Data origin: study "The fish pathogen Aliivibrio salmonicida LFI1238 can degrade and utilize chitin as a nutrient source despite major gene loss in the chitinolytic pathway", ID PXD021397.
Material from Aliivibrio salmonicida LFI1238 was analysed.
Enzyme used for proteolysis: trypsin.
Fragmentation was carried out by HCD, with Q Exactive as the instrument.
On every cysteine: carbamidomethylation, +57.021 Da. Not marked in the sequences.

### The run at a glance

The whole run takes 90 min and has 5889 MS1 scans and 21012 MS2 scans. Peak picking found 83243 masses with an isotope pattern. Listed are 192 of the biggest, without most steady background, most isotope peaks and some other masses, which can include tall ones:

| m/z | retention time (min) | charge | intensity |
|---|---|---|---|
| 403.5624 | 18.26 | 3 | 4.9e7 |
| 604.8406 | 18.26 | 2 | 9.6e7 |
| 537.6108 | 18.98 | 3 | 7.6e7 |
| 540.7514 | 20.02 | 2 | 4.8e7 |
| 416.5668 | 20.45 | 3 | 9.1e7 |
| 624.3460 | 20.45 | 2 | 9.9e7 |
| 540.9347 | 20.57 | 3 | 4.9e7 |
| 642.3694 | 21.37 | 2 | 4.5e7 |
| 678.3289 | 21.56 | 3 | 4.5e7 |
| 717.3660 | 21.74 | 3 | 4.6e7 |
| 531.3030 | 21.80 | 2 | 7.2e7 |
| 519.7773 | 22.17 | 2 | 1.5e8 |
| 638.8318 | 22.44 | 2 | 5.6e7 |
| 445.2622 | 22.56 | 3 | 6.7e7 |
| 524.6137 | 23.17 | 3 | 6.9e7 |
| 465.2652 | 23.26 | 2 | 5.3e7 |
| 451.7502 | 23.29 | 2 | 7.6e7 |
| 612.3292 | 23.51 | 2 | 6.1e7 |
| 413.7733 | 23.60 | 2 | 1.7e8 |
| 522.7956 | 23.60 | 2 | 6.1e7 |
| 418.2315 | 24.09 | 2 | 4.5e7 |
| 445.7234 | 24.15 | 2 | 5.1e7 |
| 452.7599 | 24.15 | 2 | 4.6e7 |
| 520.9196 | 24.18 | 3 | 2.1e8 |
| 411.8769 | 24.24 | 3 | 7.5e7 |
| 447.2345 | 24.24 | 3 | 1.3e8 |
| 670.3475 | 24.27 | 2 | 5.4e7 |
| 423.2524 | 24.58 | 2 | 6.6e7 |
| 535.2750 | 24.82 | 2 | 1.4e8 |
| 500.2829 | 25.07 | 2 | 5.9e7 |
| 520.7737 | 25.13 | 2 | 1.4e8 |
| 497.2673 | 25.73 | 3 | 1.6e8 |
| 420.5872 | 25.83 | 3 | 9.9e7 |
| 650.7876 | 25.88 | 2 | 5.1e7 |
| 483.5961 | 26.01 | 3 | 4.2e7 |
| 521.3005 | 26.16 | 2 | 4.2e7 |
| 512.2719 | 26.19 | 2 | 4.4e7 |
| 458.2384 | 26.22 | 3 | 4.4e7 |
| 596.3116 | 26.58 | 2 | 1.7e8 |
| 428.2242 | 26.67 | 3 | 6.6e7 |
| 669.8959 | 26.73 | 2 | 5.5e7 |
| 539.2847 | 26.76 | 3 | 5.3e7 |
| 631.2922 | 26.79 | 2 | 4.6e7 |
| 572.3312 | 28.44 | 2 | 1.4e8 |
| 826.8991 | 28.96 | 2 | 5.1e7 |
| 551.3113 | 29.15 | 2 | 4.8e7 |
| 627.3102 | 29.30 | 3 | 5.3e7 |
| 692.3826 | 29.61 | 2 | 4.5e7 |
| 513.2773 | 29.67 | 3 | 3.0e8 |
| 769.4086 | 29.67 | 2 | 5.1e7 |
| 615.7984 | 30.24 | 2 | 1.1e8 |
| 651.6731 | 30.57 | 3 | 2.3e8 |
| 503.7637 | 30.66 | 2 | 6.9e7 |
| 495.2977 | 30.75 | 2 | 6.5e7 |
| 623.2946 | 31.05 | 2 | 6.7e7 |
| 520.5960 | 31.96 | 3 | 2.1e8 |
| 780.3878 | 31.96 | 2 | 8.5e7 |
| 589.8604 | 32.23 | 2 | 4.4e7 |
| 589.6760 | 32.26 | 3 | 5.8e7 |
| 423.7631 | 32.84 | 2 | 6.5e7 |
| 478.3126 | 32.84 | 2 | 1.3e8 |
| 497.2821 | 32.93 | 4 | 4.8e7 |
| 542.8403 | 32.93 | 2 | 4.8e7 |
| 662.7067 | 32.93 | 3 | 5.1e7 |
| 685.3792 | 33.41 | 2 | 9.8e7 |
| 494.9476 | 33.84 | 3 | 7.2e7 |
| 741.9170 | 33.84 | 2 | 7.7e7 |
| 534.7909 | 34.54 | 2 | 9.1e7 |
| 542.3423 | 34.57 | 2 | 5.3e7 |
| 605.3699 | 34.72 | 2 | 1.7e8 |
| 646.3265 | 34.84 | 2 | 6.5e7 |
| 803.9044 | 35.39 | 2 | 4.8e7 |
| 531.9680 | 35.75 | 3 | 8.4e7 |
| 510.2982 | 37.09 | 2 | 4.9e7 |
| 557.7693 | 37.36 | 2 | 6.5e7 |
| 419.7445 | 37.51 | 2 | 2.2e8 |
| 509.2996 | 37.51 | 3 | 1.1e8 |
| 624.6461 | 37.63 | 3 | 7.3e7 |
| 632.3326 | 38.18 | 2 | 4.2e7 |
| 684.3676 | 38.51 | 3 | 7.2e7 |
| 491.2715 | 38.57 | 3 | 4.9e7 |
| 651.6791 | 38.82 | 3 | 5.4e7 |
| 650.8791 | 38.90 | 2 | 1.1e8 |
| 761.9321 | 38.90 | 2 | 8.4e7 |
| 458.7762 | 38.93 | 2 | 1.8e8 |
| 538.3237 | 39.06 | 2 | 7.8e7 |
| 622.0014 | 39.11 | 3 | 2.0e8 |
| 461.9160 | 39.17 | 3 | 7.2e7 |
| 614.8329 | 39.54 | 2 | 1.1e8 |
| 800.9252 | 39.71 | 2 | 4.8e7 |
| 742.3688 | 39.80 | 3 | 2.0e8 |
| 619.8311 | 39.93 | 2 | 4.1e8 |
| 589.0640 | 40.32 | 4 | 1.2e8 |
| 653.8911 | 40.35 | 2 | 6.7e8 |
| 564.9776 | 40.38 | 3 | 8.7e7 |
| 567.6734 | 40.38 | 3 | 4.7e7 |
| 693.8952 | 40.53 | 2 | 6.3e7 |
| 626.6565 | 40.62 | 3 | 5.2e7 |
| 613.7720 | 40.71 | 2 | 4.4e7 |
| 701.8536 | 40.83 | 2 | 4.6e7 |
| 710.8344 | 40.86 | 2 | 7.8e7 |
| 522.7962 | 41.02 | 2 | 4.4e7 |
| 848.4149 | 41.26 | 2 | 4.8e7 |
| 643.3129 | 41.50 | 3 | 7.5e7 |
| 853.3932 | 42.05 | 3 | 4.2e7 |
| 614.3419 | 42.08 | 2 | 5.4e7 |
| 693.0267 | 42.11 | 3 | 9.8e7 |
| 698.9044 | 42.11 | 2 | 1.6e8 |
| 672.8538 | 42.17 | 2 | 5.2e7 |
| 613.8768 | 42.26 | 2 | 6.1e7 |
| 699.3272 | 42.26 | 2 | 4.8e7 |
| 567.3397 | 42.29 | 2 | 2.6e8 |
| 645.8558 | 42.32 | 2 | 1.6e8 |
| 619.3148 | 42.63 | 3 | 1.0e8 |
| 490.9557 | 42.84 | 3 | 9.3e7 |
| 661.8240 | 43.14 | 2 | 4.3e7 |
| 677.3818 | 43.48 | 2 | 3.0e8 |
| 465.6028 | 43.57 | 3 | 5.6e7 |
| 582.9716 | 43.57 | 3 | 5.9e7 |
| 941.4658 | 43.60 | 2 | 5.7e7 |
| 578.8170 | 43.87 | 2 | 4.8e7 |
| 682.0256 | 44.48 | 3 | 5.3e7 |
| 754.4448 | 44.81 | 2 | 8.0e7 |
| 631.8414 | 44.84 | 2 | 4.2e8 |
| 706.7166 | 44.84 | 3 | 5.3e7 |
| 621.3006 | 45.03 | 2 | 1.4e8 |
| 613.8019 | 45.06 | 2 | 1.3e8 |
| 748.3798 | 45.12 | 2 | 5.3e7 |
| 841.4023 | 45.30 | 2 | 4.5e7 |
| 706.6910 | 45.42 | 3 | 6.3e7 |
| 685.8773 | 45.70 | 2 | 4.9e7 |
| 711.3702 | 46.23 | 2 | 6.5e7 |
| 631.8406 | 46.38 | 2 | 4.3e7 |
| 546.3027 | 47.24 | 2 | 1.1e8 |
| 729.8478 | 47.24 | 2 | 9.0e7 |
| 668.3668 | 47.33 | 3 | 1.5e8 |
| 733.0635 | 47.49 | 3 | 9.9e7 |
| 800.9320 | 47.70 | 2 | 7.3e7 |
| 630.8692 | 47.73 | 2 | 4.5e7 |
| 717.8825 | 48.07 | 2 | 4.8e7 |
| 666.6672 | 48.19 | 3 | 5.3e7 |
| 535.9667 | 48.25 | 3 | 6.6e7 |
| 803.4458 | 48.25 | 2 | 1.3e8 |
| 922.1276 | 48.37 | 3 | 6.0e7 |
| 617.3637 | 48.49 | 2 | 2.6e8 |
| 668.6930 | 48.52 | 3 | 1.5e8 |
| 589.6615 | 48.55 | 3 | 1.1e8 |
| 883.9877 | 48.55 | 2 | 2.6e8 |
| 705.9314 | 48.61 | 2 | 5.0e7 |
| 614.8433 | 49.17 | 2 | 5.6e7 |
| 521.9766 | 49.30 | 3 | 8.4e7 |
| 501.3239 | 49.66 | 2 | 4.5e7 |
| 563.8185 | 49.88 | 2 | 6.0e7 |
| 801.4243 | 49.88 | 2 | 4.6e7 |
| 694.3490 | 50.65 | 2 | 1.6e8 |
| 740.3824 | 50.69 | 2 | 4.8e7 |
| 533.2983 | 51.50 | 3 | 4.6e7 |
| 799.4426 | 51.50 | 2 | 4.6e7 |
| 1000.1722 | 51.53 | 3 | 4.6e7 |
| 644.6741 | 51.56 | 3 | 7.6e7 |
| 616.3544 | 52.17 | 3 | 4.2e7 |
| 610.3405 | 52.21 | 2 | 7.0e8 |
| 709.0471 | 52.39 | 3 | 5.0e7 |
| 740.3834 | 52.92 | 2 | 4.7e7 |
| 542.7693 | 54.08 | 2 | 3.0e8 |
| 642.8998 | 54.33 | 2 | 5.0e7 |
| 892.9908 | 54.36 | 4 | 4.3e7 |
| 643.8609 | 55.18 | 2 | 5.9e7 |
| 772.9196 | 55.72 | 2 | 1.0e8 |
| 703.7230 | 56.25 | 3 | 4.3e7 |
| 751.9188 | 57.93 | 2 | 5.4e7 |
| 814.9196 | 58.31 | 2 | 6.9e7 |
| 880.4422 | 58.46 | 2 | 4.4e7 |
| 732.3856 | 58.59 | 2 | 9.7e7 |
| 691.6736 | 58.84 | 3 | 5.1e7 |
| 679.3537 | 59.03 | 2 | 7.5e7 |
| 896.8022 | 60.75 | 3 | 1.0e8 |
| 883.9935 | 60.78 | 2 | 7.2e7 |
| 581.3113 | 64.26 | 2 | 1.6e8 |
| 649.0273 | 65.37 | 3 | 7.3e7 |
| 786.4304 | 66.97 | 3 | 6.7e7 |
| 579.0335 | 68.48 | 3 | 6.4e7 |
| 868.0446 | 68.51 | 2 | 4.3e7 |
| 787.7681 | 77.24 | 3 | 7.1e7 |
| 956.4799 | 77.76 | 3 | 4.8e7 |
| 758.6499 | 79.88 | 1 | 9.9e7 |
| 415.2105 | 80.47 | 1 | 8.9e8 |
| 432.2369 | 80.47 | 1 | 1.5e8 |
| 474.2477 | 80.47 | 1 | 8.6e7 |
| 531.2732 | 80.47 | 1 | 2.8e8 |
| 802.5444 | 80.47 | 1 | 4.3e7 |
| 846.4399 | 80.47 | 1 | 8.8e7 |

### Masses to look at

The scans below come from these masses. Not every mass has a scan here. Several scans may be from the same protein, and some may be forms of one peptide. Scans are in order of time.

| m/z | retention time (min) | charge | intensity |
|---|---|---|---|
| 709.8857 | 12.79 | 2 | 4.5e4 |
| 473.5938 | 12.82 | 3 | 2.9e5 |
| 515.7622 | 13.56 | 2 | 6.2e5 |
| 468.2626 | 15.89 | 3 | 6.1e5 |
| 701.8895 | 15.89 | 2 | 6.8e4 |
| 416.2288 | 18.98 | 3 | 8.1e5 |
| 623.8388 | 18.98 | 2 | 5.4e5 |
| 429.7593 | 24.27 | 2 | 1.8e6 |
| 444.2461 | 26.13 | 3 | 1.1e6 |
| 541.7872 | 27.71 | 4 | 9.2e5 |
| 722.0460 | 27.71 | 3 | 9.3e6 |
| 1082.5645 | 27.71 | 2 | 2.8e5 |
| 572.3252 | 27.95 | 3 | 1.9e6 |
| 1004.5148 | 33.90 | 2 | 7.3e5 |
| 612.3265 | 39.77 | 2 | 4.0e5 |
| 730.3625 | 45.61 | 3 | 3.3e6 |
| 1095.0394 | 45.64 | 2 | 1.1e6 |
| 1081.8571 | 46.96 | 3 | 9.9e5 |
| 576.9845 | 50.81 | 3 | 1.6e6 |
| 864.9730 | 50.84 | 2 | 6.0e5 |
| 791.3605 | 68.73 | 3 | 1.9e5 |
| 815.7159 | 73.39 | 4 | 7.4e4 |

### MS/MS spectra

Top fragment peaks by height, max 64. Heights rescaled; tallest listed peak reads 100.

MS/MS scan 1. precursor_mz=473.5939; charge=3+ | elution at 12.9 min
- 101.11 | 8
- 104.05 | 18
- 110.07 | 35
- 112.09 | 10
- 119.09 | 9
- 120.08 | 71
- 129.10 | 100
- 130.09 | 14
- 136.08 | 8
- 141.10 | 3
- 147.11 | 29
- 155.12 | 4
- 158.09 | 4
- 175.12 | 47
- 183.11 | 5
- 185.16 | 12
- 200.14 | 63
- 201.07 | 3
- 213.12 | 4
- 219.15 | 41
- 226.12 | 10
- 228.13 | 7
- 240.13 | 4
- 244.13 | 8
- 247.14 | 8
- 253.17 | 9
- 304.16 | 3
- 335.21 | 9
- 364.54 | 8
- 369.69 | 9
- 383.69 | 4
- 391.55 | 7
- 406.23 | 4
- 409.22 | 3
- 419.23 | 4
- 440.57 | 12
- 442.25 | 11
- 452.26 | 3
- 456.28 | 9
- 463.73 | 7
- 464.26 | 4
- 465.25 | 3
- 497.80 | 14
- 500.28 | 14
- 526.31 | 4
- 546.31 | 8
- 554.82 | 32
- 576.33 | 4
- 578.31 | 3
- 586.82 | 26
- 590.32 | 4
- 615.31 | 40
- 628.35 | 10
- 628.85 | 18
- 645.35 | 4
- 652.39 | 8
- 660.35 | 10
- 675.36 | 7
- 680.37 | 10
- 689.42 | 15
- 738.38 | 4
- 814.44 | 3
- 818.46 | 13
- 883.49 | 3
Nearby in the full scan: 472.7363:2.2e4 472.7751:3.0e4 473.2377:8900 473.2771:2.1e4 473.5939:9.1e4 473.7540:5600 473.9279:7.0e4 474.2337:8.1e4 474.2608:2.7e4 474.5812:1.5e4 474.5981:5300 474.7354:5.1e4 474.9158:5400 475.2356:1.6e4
Marked peaks: 175.12 -> y1 +R, 335.21 -> y6++, 456.28 -> y8++ +NK, 586.82 -> y10++ +NM[+15.9949], 391.55 -> y10+++, 660.35 -> y11++ +F, 440.57 -> y11+++, 247.14 -> b2 +VF, 158.09 -> y1-NH3, 652.39 -> y6-NH3, 554.82 -> y10-CH4SO++, 578.31 -> y10-NH3++, 628.35 -> y11-CH4SO++, 219.15 -> a2, 452.26 -> precursor-CH4SO+++, 226.12 -> int(PGA), 101.11 -> K immonium, 104.05 -> M immonium, 112.09 -> R-NH3 immonium, 120.08 -> F immonium
Putative peptide: VFNM[+15.9949]NKPGALRR, very likely, 90%
Looks chimeric with: KELGLTSAK (2+), giving 147.11 -> y1, 406.23 -> y4, 576.33 -> y6, 689.42 -> y7, 818.46 -> y8

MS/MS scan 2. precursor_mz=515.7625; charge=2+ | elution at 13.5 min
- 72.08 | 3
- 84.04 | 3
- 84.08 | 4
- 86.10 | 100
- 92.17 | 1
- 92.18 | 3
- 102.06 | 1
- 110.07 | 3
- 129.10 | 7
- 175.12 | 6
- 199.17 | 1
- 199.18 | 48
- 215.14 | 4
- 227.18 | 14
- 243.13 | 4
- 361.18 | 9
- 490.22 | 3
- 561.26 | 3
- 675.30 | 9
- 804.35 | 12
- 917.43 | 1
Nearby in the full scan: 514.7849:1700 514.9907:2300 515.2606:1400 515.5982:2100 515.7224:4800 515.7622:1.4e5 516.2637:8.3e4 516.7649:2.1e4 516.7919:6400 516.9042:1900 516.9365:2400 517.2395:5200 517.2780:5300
Marked peaks: 175.12 -> y1 +R, 361.18 -> y3 +GE, 490.22 -> y4 +E, 561.26 -> y5 +A, 675.30 -> y6 +N, 804.35 -> y7 +E, 917.43 -> y8 +L, 227.18 -> b2 +IL, 199.18 -> a2, 215.14 -> int(LE-CO), 243.13 -> int(LE), 84.04 -> E-H2O immonium, 86.10 -> L/I immonium, 102.06 -> E immonium
Putative peptide: ILENAEGER, near certain, 99%

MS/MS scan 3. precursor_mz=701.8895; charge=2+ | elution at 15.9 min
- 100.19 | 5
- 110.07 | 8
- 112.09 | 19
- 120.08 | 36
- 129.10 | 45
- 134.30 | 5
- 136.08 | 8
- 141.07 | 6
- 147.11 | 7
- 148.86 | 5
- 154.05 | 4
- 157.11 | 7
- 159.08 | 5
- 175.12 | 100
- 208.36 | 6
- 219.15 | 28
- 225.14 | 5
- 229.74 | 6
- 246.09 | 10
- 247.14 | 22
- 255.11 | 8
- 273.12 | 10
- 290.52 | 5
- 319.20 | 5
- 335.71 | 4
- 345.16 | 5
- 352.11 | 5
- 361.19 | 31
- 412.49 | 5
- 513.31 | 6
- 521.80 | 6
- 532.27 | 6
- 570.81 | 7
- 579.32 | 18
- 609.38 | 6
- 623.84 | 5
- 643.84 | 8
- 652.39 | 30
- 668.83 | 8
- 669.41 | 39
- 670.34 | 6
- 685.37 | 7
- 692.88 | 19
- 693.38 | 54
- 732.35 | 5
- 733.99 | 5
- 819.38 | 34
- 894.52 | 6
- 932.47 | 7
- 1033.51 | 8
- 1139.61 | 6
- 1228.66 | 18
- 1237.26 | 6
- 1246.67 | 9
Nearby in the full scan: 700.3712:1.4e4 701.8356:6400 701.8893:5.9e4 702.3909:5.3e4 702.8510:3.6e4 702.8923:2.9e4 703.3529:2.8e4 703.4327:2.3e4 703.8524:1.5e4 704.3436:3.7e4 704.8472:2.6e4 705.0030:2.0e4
Marked peaks: 175.12 -> y1 +R, 669.41 -> y6, 521.80 -> y9++ +MNK, 247.14 -> b2 +VF, 361.19 -> b3 +N, 1228.66 -> b11, 157.11 -> y1-H2O, 652.39 -> y6-NH3, 894.52 -> y8-NH3, 1139.61 -> y10-NH3, 643.84 -> y11-NH3++, 219.15 -> a2, 692.88 -> precursor-H2O++, 693.38 -> precursor-NH3++, 246.09 -> int(NM), 112.09 -> R-NH3 immonium, 120.08 -> F immonium
Putative peptide: VFNMNKPGALRR, very likely, 90%
Looks chimeric with: GTNVTISAEGAQEK (2+), giving 147.11 -> y1, 159.08 -> b2, 273.12 -> b3, 532.27 -> y5, 732.35 -> y7, 819.38 -> y8, 932.47 -> y9, 1033.51 -> y10

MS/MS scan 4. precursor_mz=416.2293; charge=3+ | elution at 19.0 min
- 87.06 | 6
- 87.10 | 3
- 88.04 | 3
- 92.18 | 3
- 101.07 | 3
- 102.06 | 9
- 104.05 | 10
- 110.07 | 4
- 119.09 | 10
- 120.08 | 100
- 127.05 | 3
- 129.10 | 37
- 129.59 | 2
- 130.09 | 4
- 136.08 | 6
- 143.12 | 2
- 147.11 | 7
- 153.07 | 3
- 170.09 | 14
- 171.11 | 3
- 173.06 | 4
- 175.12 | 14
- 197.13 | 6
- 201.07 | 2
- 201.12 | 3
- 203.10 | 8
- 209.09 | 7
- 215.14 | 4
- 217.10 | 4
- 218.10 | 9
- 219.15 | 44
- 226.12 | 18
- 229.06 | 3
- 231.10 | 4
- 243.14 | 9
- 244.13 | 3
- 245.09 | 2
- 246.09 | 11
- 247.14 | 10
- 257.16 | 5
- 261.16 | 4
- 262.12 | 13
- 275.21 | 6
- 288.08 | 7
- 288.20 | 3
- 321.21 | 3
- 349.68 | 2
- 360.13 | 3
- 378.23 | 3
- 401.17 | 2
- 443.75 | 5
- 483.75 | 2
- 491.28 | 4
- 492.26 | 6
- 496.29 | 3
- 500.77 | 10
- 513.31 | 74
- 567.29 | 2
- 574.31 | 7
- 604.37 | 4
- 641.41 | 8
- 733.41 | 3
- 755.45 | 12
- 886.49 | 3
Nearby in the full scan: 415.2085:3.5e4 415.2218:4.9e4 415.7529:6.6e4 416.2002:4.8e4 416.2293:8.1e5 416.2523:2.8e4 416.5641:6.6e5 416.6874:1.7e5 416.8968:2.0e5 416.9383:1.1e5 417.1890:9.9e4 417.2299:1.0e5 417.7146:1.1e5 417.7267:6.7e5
Against scan 3, this peptide measures about 156.10 Da lighter. Recurring here: scan 3's b2 and y1. Moved by the same mass, divided by the ion's charge: scan 3's y6 to 513.31 (y5 here), y9++ to 443.75 (y8++ here).
Marked peaks: 175.12 -> y1 +R, 288.20 -> y2 +L, 513.31 -> y5 +PGA, 257.16 -> y5++, 641.41 -> y6 +K, 321.21 -> y6++, 755.45 -> y7 +N, 378.23 -> y7++, 886.49 -> y8 +M, 443.75 -> y8++, 500.77 -> y9++ +N, 574.31 -> y10++ +F, 247.14 -> b2 +VF, 496.29 -> y5-NH3, 492.26 -> y9-NH3++, 219.15 -> a2, 218.10 -> int(NM-CO), 226.12 -> int(PGA), 243.14 -> int(NK), 246.09 -> int(NM), 262.12 -> int(FN), 360.13 -> int(NMN), 87.06 -> N immonium, 104.05 -> M immonium, 120.08 -> F immonium
Putative peptide: VFNMNKPGALR, near certain, 99%

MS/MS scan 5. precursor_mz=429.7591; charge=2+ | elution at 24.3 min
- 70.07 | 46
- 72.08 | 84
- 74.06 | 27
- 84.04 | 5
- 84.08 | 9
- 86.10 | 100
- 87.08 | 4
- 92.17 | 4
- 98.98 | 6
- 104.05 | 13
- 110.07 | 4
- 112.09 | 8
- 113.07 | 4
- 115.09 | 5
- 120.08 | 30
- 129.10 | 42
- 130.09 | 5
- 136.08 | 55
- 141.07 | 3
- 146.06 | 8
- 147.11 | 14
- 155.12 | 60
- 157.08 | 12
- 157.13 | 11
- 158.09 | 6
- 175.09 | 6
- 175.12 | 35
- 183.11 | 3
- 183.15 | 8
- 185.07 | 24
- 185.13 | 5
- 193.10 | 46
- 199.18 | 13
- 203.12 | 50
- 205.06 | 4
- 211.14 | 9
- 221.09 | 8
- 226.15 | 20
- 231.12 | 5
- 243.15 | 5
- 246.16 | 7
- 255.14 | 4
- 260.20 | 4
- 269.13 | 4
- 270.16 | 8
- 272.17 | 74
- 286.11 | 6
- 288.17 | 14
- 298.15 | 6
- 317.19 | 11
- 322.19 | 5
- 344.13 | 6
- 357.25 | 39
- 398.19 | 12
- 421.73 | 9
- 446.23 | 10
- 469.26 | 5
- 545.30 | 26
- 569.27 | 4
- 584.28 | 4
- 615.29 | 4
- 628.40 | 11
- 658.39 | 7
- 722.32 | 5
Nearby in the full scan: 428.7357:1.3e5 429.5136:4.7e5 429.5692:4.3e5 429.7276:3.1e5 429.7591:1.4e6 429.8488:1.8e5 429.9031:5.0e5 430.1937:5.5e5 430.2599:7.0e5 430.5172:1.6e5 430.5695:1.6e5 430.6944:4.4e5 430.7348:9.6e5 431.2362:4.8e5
Marked peaks: 147.11 -> y1 +K, 260.20 -> y2 +L, 357.25 -> y3 +P, 628.40 -> y6 +SAI, 231.12 -> b2 +VM, 129.10 -> y1-H2O, 130.09 -> y1-NH3, 203.12 -> a2, 70.07 -> P immonium, 72.08 -> V immonium, 84.08 -> K-NH3 immonium, 86.10 -> L/I immonium, 104.05 -> M immonium
Putative peptide: VMSAIPLK, near certain, 98%

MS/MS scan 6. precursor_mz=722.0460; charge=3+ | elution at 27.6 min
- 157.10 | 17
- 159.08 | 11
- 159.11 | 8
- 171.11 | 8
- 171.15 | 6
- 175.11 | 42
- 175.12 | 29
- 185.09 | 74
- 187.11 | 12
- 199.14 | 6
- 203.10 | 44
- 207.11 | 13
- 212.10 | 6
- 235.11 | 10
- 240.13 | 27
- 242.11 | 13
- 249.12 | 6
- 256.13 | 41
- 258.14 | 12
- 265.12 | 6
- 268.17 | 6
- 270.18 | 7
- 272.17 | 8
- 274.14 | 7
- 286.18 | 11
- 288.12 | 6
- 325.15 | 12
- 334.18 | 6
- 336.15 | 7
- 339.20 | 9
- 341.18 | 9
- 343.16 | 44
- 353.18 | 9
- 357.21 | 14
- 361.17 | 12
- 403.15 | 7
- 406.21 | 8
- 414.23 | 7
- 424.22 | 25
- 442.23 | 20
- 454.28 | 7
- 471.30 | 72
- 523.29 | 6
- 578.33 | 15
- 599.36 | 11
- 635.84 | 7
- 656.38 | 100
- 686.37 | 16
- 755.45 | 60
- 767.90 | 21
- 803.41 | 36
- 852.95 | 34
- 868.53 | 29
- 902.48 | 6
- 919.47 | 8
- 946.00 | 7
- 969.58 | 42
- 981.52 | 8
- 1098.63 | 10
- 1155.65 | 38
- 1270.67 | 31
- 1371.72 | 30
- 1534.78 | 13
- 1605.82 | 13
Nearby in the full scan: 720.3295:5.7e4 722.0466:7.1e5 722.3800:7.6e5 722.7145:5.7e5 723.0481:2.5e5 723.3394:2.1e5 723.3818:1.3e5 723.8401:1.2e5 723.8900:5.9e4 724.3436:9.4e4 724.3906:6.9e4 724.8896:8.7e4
Marked peaks: 175.12 -> y1 +R, 471.30 -> y4 +PAK, 599.36 -> y5 +Q, 656.38 -> y6 +G, 755.45 -> y7 +V, 868.53 -> y8 +L, 969.58 -> y9 +T, 1098.63 -> y10 +E, 1155.65 -> y11 +G, 578.33 -> y11++, 1270.67 -> y12 +D, 635.84 -> y12++, 1371.72 -> y13 +T, 686.37 -> y13++, 1534.78 -> y14 +Y, 767.90 -> y14++, 1605.82 -> y15 +A, 803.41 -> y15++, 852.95 -> y16++ +V, 902.48 -> y17++ +V, 946.00 -> y18++ +S, 981.52 -> y19++ +A, 203.10 -> b2 +TT, 274.14 -> b3 +A, 361.17 -> b4 +S, 454.28 -> y4-NH3, 185.09 -> b2-H2O, 256.13 -> b3-H2O, 343.16 -> b4-H2O, 442.23 -> b5-H2O, 175.11 -> a2, 157.10 -> int(VG), 159.08 -> int(AS), 159.11 -> int(SV-CO), 171.11 -> int(VA), 171.15 -> int(VV-CO), 187.11 -> int(SV), 199.14 -> int(VV), 207.11 -> int(AY-CO), 235.11 -> int(AY), 240.13 -> int(ASV-H2O), 258.14 -> int(ASV), 265.12 -> int(YT), 268.17 -> int(SVV-H2O), 270.18 -> int(VVA), 286.18 -> int(SVV), 288.12 -> int(GET), 334.18 -> int(VAY), 336.15 -> int(AYT), 357.21 -> int(ASVV), 403.15 -> int(TDGE)
Putative peptide: TTASVVAYTDGETLVGQPAKR, near certain, 99%

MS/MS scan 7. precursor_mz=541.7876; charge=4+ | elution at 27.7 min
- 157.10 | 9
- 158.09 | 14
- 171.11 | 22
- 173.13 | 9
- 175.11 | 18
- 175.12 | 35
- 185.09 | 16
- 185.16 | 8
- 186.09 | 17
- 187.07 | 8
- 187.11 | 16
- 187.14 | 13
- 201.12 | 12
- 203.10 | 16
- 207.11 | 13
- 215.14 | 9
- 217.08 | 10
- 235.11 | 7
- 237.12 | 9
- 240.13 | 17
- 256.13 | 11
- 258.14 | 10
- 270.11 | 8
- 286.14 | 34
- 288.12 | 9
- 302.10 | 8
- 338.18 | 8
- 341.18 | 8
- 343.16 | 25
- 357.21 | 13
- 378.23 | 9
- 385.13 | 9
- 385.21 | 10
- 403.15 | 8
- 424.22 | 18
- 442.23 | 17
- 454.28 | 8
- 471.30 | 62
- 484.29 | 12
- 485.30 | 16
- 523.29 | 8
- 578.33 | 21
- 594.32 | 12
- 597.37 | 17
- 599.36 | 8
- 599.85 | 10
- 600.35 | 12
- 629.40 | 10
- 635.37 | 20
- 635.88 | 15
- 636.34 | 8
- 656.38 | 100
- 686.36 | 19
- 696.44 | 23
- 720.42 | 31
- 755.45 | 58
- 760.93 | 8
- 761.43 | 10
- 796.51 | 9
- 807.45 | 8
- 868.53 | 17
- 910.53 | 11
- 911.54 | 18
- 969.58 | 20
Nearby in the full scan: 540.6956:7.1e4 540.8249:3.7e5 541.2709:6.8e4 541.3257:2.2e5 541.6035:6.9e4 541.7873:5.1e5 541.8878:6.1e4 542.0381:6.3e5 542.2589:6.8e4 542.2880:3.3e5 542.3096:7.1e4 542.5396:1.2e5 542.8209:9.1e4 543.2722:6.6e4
The same neutral mass as scan 6, in a different charge state and at about the same time. Recurring here: scan 6's y4, y5, y6, y7, y8, y9, y11++ and y13++.
Marked peaks: 175.12 -> y1 +R, 471.30 -> y4 +PAK, 599.36 -> y5 +Q, 656.38 -> y6 +G, 755.45 -> y7 +V, 378.23 -> y7++, 868.53 -> y8 +L, 969.58 -> y9 +T, 485.30 -> y9++, 578.33 -> y11++ +GE, 686.36 -> y13++ +TD, 203.10 -> b2 +TT, 158.09 -> y1-NH3, 454.28 -> y4-NH3, 185.09 -> b2-H2O, 256.13 -> b3-H2O, 343.16 -> b4-H2O, 442.23 -> b5-H2O, 175.11 -> a2, 157.10 -> int(VG), 171.11 -> int(VA), 186.09 -> int(GQ), 187.07 -> int(GE), 187.11 -> int(SV), 187.14 -> int(TL-CO), 207.11 -> int(AY-CO), 215.14 -> int(TL), 217.08 -> int(TD), 235.11 -> int(AY), 240.13 -> int(ASV-H2O), 258.14 -> int(ASV), 270.11 -> int(GET-H2O), 288.12 -> int(GET), 302.10 -> int(DGE), 357.21 -> int(ASVV), 403.15 -> int(TDGE)
Putative peptide: TTASVVAYTDGETLVGQPAKR, near certain, 99%

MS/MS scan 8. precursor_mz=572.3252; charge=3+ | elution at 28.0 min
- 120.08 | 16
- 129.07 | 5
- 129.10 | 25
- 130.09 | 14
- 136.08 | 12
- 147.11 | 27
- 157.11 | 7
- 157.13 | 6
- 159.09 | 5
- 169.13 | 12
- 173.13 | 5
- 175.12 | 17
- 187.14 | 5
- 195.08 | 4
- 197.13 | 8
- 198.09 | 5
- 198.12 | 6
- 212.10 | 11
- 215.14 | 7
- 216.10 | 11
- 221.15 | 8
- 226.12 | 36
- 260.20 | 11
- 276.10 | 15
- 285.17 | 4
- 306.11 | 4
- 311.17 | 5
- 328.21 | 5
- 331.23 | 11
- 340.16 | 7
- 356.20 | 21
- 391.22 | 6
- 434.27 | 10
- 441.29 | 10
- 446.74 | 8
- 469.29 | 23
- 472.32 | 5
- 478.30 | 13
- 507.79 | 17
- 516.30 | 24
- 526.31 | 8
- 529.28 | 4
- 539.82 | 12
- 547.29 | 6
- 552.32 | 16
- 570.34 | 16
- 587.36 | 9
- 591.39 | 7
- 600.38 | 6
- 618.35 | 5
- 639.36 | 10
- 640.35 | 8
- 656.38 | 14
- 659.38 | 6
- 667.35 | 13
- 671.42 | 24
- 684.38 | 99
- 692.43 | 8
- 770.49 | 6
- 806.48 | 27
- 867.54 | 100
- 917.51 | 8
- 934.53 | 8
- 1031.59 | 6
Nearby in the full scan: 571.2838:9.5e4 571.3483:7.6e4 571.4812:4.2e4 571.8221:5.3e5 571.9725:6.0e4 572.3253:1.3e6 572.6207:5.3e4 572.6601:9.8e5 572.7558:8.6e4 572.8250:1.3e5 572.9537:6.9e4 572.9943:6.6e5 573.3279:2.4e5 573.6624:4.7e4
Marked peaks: 147.11 -> y1 +K, 260.20 -> y2 +I, 331.23 -> y3 +A, 478.30 -> y4 +F, 591.39 -> y5 +L, 692.43 -> y6 +T, 806.48 -> y7 +N, 934.53 -> y8 +Q, 1031.59 -> y9 +P, 516.30 -> y9++, 285.17 -> b2 +RQ, 356.20 -> b3 +A, 469.29 -> b4 +I, 570.34 -> b5 +T, 684.38 -> b6 +N, 391.22 -> b7++ +P, 129.10 -> y1-H2O, 130.09 -> y1-NH3, 917.51 -> y8-NH3, 507.79 -> y9-NH3++, 552.32 -> b5-H2O, 667.35 -> b6-NH3, 446.74 -> b8-NH3++, 328.21 -> a3, 441.29 -> a4, 656.38 -> a6, 187.14 -> int(IT-CO), 197.13 -> int(IT-H2O), 198.09 -> int(TN-H2O), 198.12 -> int(PQ-CO), 212.10 -> int(NP), 215.14 -> int(IT), 216.10 -> int(TN), 226.12 -> int(PQ), 340.16 -> int(NPQ), 120.08 -> F immonium
Putative peptide: RQAITNPQNTLFAIK, near certain, 99%
Looks chimeric with: AGM[+15.9949]PVAQLLAR (2+), giving 129.07 -> b2, 175.12 -> y1, 276.10 -> b3, 472.32 -> y4, 600.38 -> y5, 671.42 -> y6, 770.49 -> y7, 867.54 -> y8

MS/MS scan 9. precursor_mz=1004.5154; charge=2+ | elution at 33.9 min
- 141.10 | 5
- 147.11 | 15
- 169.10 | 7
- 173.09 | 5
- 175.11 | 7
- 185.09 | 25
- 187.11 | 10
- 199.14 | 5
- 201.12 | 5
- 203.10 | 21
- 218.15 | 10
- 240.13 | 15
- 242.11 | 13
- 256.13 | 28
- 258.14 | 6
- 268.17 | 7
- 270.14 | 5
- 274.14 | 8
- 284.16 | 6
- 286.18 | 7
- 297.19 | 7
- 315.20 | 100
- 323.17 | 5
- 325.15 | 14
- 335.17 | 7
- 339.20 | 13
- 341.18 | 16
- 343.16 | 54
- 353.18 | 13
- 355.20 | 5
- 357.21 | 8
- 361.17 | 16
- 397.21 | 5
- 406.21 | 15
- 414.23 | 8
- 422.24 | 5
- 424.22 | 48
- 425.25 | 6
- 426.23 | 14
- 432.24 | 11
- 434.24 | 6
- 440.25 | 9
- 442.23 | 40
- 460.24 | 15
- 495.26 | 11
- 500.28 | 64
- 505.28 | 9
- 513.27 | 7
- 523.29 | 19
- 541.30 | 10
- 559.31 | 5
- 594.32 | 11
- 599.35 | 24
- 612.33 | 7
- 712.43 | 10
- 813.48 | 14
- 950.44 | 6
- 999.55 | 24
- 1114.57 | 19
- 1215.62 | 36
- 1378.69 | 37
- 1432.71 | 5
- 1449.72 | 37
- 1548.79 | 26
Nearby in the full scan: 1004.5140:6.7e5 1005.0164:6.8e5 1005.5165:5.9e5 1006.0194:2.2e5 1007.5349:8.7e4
Compared with scan 6, this peptide measures about 156.10 Da lighter. Recurring here: that scan's b2, b3 and b4. Moved by the same mass: that scan's y4 to 315.20 (y3 here), y6 to 500.28 (y5 here), y7 to 599.35 (y6 here), y8 to 712.43 (y7 here), y9 to 813.48 (y8 here).
Marked peaks: 147.11 -> y1 +K, 218.15 -> y2 +A, 315.20 -> y3 +P, 500.28 -> y5 +GQ, 599.35 -> y6 +V, 712.43 -> y7 +L, 813.48 -> y8 +T, 999.55 -> y10 +GE, 1114.57 -> y11 +D, 1215.62 -> y12 +T, 1378.69 -> y13 +Y, 1449.72 -> y14 +A, 1548.79 -> y15 +V, 203.10 -> b2 +TT, 274.14 -> b3 +A, 361.17 -> b4 +S, 460.24 -> b5 +V, 559.31 -> b6 +V, 201.12 -> y2-NH3, 297.19 -> y3-H2O, 425.25 -> y4-H2O, 426.23 -> y4-NH3, 185.09 -> b2-H2O, 256.13 -> b3-H2O, 343.16 -> b4-H2O, 442.23 -> b5-H2O, 541.30 -> b6-H2O, 612.33 -> b7-H2O, 175.11 -> a2, 432.24 -> a5, 141.10 -> int(PA-CO), 169.10 -> int(PA), 173.09 -> int(TA), 187.11 -> int(SV), 199.14 -> int(VV), 240.13 -> int(ASV-H2O), 258.14 -> int(ASV), 268.17 -> int(SVV-H2O), 286.18 -> int(SVV), 357.21 -> int(ASVV)
Putative peptide: TTASVVAYTDGETLVGQPAK, near certain, 99%

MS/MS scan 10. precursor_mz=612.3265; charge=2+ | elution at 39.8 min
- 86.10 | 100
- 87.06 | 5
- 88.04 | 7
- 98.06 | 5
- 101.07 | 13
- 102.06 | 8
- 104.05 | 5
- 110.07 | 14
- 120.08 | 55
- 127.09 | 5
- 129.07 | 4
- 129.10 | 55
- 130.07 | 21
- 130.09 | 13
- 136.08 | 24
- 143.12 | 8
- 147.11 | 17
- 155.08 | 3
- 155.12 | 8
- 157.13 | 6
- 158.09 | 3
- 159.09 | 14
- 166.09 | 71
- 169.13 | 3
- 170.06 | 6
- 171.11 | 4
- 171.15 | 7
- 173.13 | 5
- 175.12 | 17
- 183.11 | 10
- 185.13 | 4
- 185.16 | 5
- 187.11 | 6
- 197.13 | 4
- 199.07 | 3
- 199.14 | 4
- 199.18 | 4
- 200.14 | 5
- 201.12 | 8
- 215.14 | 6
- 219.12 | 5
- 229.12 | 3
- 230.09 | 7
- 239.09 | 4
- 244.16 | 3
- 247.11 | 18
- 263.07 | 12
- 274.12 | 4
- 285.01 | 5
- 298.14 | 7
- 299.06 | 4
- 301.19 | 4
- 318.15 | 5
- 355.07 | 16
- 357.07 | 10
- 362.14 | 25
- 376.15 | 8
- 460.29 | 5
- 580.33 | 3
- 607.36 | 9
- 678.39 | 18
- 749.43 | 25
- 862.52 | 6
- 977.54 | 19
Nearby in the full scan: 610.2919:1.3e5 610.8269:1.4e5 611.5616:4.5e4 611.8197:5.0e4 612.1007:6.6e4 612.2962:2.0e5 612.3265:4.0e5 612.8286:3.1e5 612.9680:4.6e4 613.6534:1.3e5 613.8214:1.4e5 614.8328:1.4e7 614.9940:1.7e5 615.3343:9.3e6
Marked peaks: 175.12 -> y1 +R, 460.29 -> y4 +TLA, 607.36 -> y5 +F, 678.39 -> y6 +A, 749.43 -> y7 +A, 862.52 -> y8 +L, 977.54 -> y9 +D, 247.11 -> b2 +VM[+15.9949], 362.14 -> b3 +D, 158.09 -> y1-NH3, 183.11 -> b2-CH4SO, 298.14 -> b3-CH4SO, 219.12 -> a2, 580.33 -> precursor-CH4SO++, 376.15 -> int(M[+15.9949]DL), 86.10 -> L/I immonium, 88.04 -> D immonium, 104.05 -> M immonium, 120.08 -> F immonium
Putative peptide: VM[+15.9949]DLAAFTLAR, near certain, 99%

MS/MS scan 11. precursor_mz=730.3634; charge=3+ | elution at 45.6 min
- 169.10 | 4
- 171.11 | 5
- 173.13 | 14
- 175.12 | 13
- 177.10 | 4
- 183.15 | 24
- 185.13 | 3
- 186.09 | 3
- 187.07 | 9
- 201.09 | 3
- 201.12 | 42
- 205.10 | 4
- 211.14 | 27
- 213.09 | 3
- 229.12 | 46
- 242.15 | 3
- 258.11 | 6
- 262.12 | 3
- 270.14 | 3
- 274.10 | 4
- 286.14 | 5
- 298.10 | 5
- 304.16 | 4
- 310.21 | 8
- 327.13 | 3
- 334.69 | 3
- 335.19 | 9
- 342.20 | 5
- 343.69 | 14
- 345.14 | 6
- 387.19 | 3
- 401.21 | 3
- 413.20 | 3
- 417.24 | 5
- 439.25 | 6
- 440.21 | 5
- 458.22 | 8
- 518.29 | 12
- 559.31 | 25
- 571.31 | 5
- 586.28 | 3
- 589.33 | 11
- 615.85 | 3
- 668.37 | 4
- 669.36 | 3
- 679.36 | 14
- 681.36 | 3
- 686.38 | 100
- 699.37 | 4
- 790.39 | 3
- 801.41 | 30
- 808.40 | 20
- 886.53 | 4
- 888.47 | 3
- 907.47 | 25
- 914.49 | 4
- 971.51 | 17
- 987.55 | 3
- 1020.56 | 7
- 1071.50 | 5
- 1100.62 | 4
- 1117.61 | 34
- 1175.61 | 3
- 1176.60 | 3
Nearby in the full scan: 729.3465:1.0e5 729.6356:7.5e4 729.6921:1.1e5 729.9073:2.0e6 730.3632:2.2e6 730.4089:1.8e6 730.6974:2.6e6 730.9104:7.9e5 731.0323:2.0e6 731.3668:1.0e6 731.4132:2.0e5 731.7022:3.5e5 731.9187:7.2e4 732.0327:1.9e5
Marked peaks: 175.12 -> y1 +R, 304.16 -> y2 +E, 417.24 -> y3 +L, 518.29 -> y4 +T, 589.33 -> y5 +A, 686.38 -> y6 +P, 343.69 -> y6++, 801.41 -> y7 +D, 401.21 -> y7++, 914.49 -> y8 +I, 971.51 -> y9 +G, 1175.61 -> y11 +GF, 201.12 -> b2 +LS, 387.19 -> b4 +GE, 458.22 -> b5 +A, 571.31 -> b6 +L, 699.37 -> b7 +Q, 1071.50 -> b11, 668.37 -> y6-H2O, 669.36 -> y6-NH3, 334.69 -> y6-H2O++, 440.21 -> b5-H2O, 681.36 -> b7-H2O, 173.13 -> a2, 169.10 -> int(PA), 171.11 -> int(GI), 177.10 -> int(GF-CO), 185.13 -> int(AL), 186.09 -> int(QG), 187.07 -> int(GE), 201.09 -> int(EA), 205.10 -> int(GF), 213.09 -> int(DP), 229.12 -> int(ID), 242.15 -> int(LQ), 258.11 -> int(GEA), 262.12 -> int(GFG), 270.14 -> int(PAT), 274.10 -> int(SGE), 286.14 -> int(GID), 345.14 -> int(SGEA), 1176.60 -> y11 isotope
Putative peptide: LSGEALQGEEGFGIDPATLER, near certain, 99%

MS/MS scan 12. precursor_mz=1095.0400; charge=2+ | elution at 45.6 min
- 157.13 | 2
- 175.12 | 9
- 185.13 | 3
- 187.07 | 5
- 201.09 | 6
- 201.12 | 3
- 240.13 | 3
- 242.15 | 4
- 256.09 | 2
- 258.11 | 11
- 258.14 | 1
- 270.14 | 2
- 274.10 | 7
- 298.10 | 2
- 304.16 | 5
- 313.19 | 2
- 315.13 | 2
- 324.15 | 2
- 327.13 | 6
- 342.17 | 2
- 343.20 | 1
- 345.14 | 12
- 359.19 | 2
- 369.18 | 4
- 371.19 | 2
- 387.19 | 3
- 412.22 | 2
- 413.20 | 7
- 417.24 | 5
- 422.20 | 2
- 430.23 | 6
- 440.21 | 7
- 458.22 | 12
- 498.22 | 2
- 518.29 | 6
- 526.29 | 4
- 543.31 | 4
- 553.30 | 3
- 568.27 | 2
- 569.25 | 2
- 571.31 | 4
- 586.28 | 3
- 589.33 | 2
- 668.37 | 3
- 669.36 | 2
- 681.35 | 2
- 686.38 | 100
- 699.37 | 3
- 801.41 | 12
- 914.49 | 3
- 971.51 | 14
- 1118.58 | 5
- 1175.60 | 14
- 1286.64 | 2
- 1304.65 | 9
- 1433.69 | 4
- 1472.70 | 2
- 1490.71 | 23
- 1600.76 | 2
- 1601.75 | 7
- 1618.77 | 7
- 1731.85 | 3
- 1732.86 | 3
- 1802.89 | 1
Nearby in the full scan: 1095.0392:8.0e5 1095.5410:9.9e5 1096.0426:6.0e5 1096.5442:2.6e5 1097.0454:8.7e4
Same neutral mass as scan 11, at another charge and at about the same time. Shared peaks include that scan's y3, y4, y5, y6, y7, y8, y9 and y11.
Marked peaks: 175.12 -> y1 +R, 304.16 -> y2 +E, 417.24 -> y3 +L, 518.29 -> y4 +T, 589.33 -> y5 +A, 686.38 -> y6 +P, 801.41 -> y7 +D, 914.49 -> y8 +I, 971.51 -> y9 +G, 1118.58 -> y10 +F, 1175.60 -> y11 +G, 1304.65 -> y12 +E, 1433.69 -> y13 +E, 1490.71 -> y14 +G, 1618.77 -> y15 +Q, 1731.85 -> y16 +L, 1802.89 -> y17 +A, 201.12 -> b2 +LS, 258.14 -> b3 +G, 387.19 -> b4 +E, 458.22 -> b5 +A, 571.31 -> b6 +L, 699.37 -> b7 +Q, 1600.76 -> b16, 668.37 -> y6-H2O, 669.36 -> y6-NH3, 1286.64 -> y12-H2O, 1472.70 -> y14-H2O, 1601.75 -> y15-NH3, 240.13 -> b3-H2O, 369.18 -> b4-H2O, 440.21 -> b5-H2O, 553.30 -> b6-H2O, 681.35 -> b7-H2O, 359.19 -> a4, 430.23 -> a5, 543.31 -> a6, 157.13 -> int(AL-CO), 185.13 -> int(AL), 187.07 -> int(GE), 201.09 -> int(EA), 242.15 -> int(LQ), 256.09 -> int(SGE-H2O), 258.11 -> int(GEA), 270.14 -> int(PAT), 274.10 -> int(SGE), 313.19 -> int(ALQ), 315.13 -> int(QGE), 345.14 -> int(SGEA), 371.19 -> int(GEAL), 1732.86 -> y16 isotope
Putative peptide: LSGEALQGEEGFGIDPATLER, near certain, 99%

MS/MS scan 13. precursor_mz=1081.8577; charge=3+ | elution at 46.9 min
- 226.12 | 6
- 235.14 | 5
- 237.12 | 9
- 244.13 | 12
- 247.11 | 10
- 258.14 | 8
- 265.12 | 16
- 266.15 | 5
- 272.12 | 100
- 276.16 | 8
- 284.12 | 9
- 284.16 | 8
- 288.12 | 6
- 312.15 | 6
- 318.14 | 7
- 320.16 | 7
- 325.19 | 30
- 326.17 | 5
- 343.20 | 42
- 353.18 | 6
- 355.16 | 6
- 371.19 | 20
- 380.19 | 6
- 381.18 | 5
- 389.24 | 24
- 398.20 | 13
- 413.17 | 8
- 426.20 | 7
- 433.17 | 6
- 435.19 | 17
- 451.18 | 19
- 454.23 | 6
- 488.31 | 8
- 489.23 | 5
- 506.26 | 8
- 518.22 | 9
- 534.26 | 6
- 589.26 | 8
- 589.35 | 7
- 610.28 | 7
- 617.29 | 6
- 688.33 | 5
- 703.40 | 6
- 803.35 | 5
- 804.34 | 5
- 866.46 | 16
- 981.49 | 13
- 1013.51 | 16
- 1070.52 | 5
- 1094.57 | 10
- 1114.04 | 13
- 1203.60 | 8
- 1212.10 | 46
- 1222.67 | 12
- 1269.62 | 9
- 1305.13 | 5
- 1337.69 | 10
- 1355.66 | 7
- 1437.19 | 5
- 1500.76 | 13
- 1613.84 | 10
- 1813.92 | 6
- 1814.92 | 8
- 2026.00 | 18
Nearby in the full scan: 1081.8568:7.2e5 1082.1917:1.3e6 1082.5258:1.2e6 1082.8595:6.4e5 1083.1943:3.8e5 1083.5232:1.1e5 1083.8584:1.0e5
Marked peaks: 276.16 -> y2 +EK, 389.24 -> y3 +L, 488.31 -> y4 +V, 589.35 -> y5 +T, 703.40 -> y6 +N, 866.46 -> y7 +Y, 981.49 -> y8 +D, 1094.57 -> y9 +L, 1222.67 -> y10 +K, 1337.69 -> y11 +D, 1500.76 -> y12 +Y, 1613.84 -> y13 +L, 1813.92 -> y15 +AE, 2026.00 -> y17 +PD, 1013.51 -> y17++, 1070.52 -> y18++ +N, 1114.04 -> y19++ +S, 1212.10 -> y21++ +PV, 1269.62 -> y22++ +D, 1305.13 -> y23++ +A, 1355.66 -> y24++ +T, 1437.19 -> y25++ +Y, 272.12 -> b3 +VDG, 371.19 -> b4 +V, 534.26 -> b5 +Y, 258.14 -> y2-H2O, 343.20 -> y6-H2O++, 1203.60 -> y21-NH3++, 353.18 -> b4-H2O, 617.29 -> b6-H2O, 688.33 -> b7-H2O, 803.35 -> b8-H2O, 244.13 -> a3, 506.26 -> a5, 237.12 -> int(YT-CO), 247.11 -> int(YT-H2O), 265.12 -> int(YT), 266.15 -> int(PVS-H2O), 284.12 -> int(ADP), 284.16 -> int(PVS), 288.12 -> int(TAD), 312.15 -> int(DPV), 320.16 -> int(GVY), 398.20 -> int(PVSN), 413.17 -> int(PDAE), 435.19 -> int(DGVY), 451.18 -> int(YTAD), 610.28 -> int(PVSNPD), 1814.92 -> y15 isotope
Putative peptide: VDGVYTADPVSNPDAELYDKLDYNTVLEK, near certain, 99%

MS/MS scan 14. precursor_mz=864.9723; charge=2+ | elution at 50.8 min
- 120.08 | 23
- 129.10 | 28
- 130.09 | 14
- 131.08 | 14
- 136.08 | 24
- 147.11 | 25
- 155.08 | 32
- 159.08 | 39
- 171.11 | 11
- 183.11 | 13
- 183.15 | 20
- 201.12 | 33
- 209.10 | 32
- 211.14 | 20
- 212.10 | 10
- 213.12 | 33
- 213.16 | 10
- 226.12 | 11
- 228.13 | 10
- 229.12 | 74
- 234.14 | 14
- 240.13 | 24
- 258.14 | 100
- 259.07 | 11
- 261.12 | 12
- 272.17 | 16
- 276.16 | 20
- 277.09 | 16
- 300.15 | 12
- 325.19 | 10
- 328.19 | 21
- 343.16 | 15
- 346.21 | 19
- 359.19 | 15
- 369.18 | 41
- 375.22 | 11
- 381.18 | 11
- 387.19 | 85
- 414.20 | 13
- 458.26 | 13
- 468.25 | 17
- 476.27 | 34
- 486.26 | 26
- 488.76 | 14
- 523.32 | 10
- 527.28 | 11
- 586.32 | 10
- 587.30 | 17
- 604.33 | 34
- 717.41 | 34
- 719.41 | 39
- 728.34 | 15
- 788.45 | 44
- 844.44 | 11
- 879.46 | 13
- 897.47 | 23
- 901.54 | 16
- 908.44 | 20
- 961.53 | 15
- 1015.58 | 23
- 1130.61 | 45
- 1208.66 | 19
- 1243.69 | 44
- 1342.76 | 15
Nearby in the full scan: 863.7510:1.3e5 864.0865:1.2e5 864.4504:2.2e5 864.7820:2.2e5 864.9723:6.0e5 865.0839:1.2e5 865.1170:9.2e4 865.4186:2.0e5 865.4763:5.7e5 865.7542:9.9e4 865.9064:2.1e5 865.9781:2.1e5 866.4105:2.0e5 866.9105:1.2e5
Marked peaks: 147.11 -> y1 +K, 276.16 -> y2 +E, 375.22 -> y3 +V, 476.27 -> y4 +T, 604.33 -> y5 +Q, 717.41 -> y6 +I, 788.45 -> y7 +A, 901.54 -> y8 +L, 1015.58 -> y9 +N, 1130.61 -> y10 +D, 1243.69 -> y11 +L, 1342.76 -> y12 +V, 159.08 -> b2 +SA, 258.14 -> b3 +V, 387.19 -> b4 +E, 486.26 -> b5 +V, 129.10 -> y1-H2O, 130.09 -> y1-NH3, 458.26 -> y4-H2O, 586.32 -> y5-H2O, 587.30 -> y5-NH3, 240.13 -> b3-H2O, 369.18 -> b4-H2O, 468.25 -> b5-H2O, 131.08 -> a2, 359.19 -> a4, 171.11 -> int(AV), 183.11 -> int(TV-H2O), 201.12 -> int(TV), 213.16 -> int(VL), 228.13 -> int(NL), 229.12 -> int(VE), 300.15 -> int(AVE), 328.19 -> int(VEV), 343.16 -> int(LDN), 414.20 -> int(DNLA)
Putative peptide: SAVEVLDNLAIQTVEK, near certain, 99%

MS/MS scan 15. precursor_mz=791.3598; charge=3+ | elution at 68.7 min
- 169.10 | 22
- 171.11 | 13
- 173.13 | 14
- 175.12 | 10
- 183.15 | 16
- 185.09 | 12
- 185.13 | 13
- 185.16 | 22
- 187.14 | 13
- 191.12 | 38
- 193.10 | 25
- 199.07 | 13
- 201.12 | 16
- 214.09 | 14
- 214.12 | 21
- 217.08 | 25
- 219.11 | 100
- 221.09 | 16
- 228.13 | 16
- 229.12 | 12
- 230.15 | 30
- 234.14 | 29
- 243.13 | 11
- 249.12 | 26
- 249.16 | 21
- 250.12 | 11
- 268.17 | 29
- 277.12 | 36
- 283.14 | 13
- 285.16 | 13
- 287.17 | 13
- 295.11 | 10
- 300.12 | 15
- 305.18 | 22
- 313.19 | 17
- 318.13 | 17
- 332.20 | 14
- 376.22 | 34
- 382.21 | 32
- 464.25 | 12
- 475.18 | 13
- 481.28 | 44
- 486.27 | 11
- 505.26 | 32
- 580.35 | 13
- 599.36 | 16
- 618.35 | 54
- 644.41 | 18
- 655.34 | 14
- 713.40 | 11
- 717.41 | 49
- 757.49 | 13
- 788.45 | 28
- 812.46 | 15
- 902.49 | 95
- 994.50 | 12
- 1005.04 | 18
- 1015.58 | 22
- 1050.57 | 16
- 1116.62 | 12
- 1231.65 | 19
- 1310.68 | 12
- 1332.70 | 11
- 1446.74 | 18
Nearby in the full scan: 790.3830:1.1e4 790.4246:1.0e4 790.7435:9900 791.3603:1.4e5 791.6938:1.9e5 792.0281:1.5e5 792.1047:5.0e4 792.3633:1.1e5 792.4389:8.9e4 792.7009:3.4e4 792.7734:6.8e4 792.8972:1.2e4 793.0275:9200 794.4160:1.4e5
Marked peaks: none made
Putative peptide: no peptide assigned

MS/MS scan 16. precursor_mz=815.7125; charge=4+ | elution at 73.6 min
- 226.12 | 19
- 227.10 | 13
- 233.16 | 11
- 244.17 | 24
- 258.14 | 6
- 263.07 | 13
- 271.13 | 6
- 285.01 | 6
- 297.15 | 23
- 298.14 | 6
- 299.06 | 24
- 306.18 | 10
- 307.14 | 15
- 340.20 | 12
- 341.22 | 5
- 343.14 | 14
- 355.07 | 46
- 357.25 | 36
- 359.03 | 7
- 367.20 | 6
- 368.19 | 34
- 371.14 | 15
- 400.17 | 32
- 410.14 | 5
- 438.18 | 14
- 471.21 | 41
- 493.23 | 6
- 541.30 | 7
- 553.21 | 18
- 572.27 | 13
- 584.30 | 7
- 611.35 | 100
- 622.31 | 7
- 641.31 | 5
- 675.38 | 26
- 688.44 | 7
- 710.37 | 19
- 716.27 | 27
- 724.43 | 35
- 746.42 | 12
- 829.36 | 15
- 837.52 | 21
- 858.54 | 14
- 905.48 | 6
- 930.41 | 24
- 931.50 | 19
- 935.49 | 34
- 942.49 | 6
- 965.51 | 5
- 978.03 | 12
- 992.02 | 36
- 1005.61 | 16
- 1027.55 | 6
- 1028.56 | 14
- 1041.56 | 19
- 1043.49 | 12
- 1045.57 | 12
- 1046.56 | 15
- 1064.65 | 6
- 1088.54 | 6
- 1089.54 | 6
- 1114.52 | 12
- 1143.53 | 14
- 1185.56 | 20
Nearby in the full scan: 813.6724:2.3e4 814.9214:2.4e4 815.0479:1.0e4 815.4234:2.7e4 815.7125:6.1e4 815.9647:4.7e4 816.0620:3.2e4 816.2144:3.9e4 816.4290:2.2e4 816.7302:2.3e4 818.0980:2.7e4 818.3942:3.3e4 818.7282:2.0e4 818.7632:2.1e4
Marked peaks: none made
Putative peptide: no confident match

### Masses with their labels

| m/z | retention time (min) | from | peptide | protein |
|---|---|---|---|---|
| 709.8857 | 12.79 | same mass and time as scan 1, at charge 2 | VFNM[+15.9949]NKPGALRR | pyrH |
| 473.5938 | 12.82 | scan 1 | VFNM[+15.9949]NKPGALRR | pyrH |
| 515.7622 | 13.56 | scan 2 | ILENAEGER | dnaK |
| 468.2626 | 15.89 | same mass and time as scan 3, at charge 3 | VFNMNKPGALRR | pyrH |
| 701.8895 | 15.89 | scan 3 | VFNMNKPGALRR | pyrH |
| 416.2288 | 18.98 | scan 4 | VFNMNKPGALR | pyrH |
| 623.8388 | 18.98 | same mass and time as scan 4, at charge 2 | VFNMNKPGALR | pyrH |
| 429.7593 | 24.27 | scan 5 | VMSAIPLK | pyrH |
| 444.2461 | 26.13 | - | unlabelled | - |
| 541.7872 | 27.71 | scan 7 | TTASVVAYTDGETLVGQPAKR | dnaK |
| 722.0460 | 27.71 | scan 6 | TTASVVAYTDGETLVGQPAKR | dnaK |
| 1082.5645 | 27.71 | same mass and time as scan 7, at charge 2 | TTASVVAYTDGETLVGQPAKR | dnaK |
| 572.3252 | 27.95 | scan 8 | RQAITNPQNTLFAIK | dnaK |
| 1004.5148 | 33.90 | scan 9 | TTASVVAYTDGETLVGQPAK | dnaK |
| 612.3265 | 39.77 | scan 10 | VM[+15.9949]DLAAFTLAR | pyrH |
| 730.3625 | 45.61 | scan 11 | LSGEALQGEEGFGIDPATLER | pyrH |
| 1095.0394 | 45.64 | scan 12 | LSGEALQGEEGFGIDPATLER | pyrH |
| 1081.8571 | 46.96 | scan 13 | VDGVYTADPVSNPDAELYDKLDYNTVLEK | pyrH |
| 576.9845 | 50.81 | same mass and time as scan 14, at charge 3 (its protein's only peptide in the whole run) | SAVEVLDNLAIQTVEK | nagZ (rests on one peptide) |
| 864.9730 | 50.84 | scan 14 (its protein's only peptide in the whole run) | SAVEVLDNLAIQTVEK | nagZ (rests on one peptide) |
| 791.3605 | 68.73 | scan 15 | unlabelled | - |
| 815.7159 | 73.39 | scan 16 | unlabelled | - |

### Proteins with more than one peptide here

- Scans 1, 3, 4, 5, 10, 11, 12 and 13: 6 peptides of Uridylate kinase (pyrH, B6EK55). These scans cover residues 16-36, 104-111, 167-195, 199-209 and 217-228 of its 243 residues.
- Scans 2, 6, 7, 8 and 9: 4 peptides of Chaperone protein DnaK (dnaK, B6EKA1). These scans cover residues 26-69 of its 633 residues.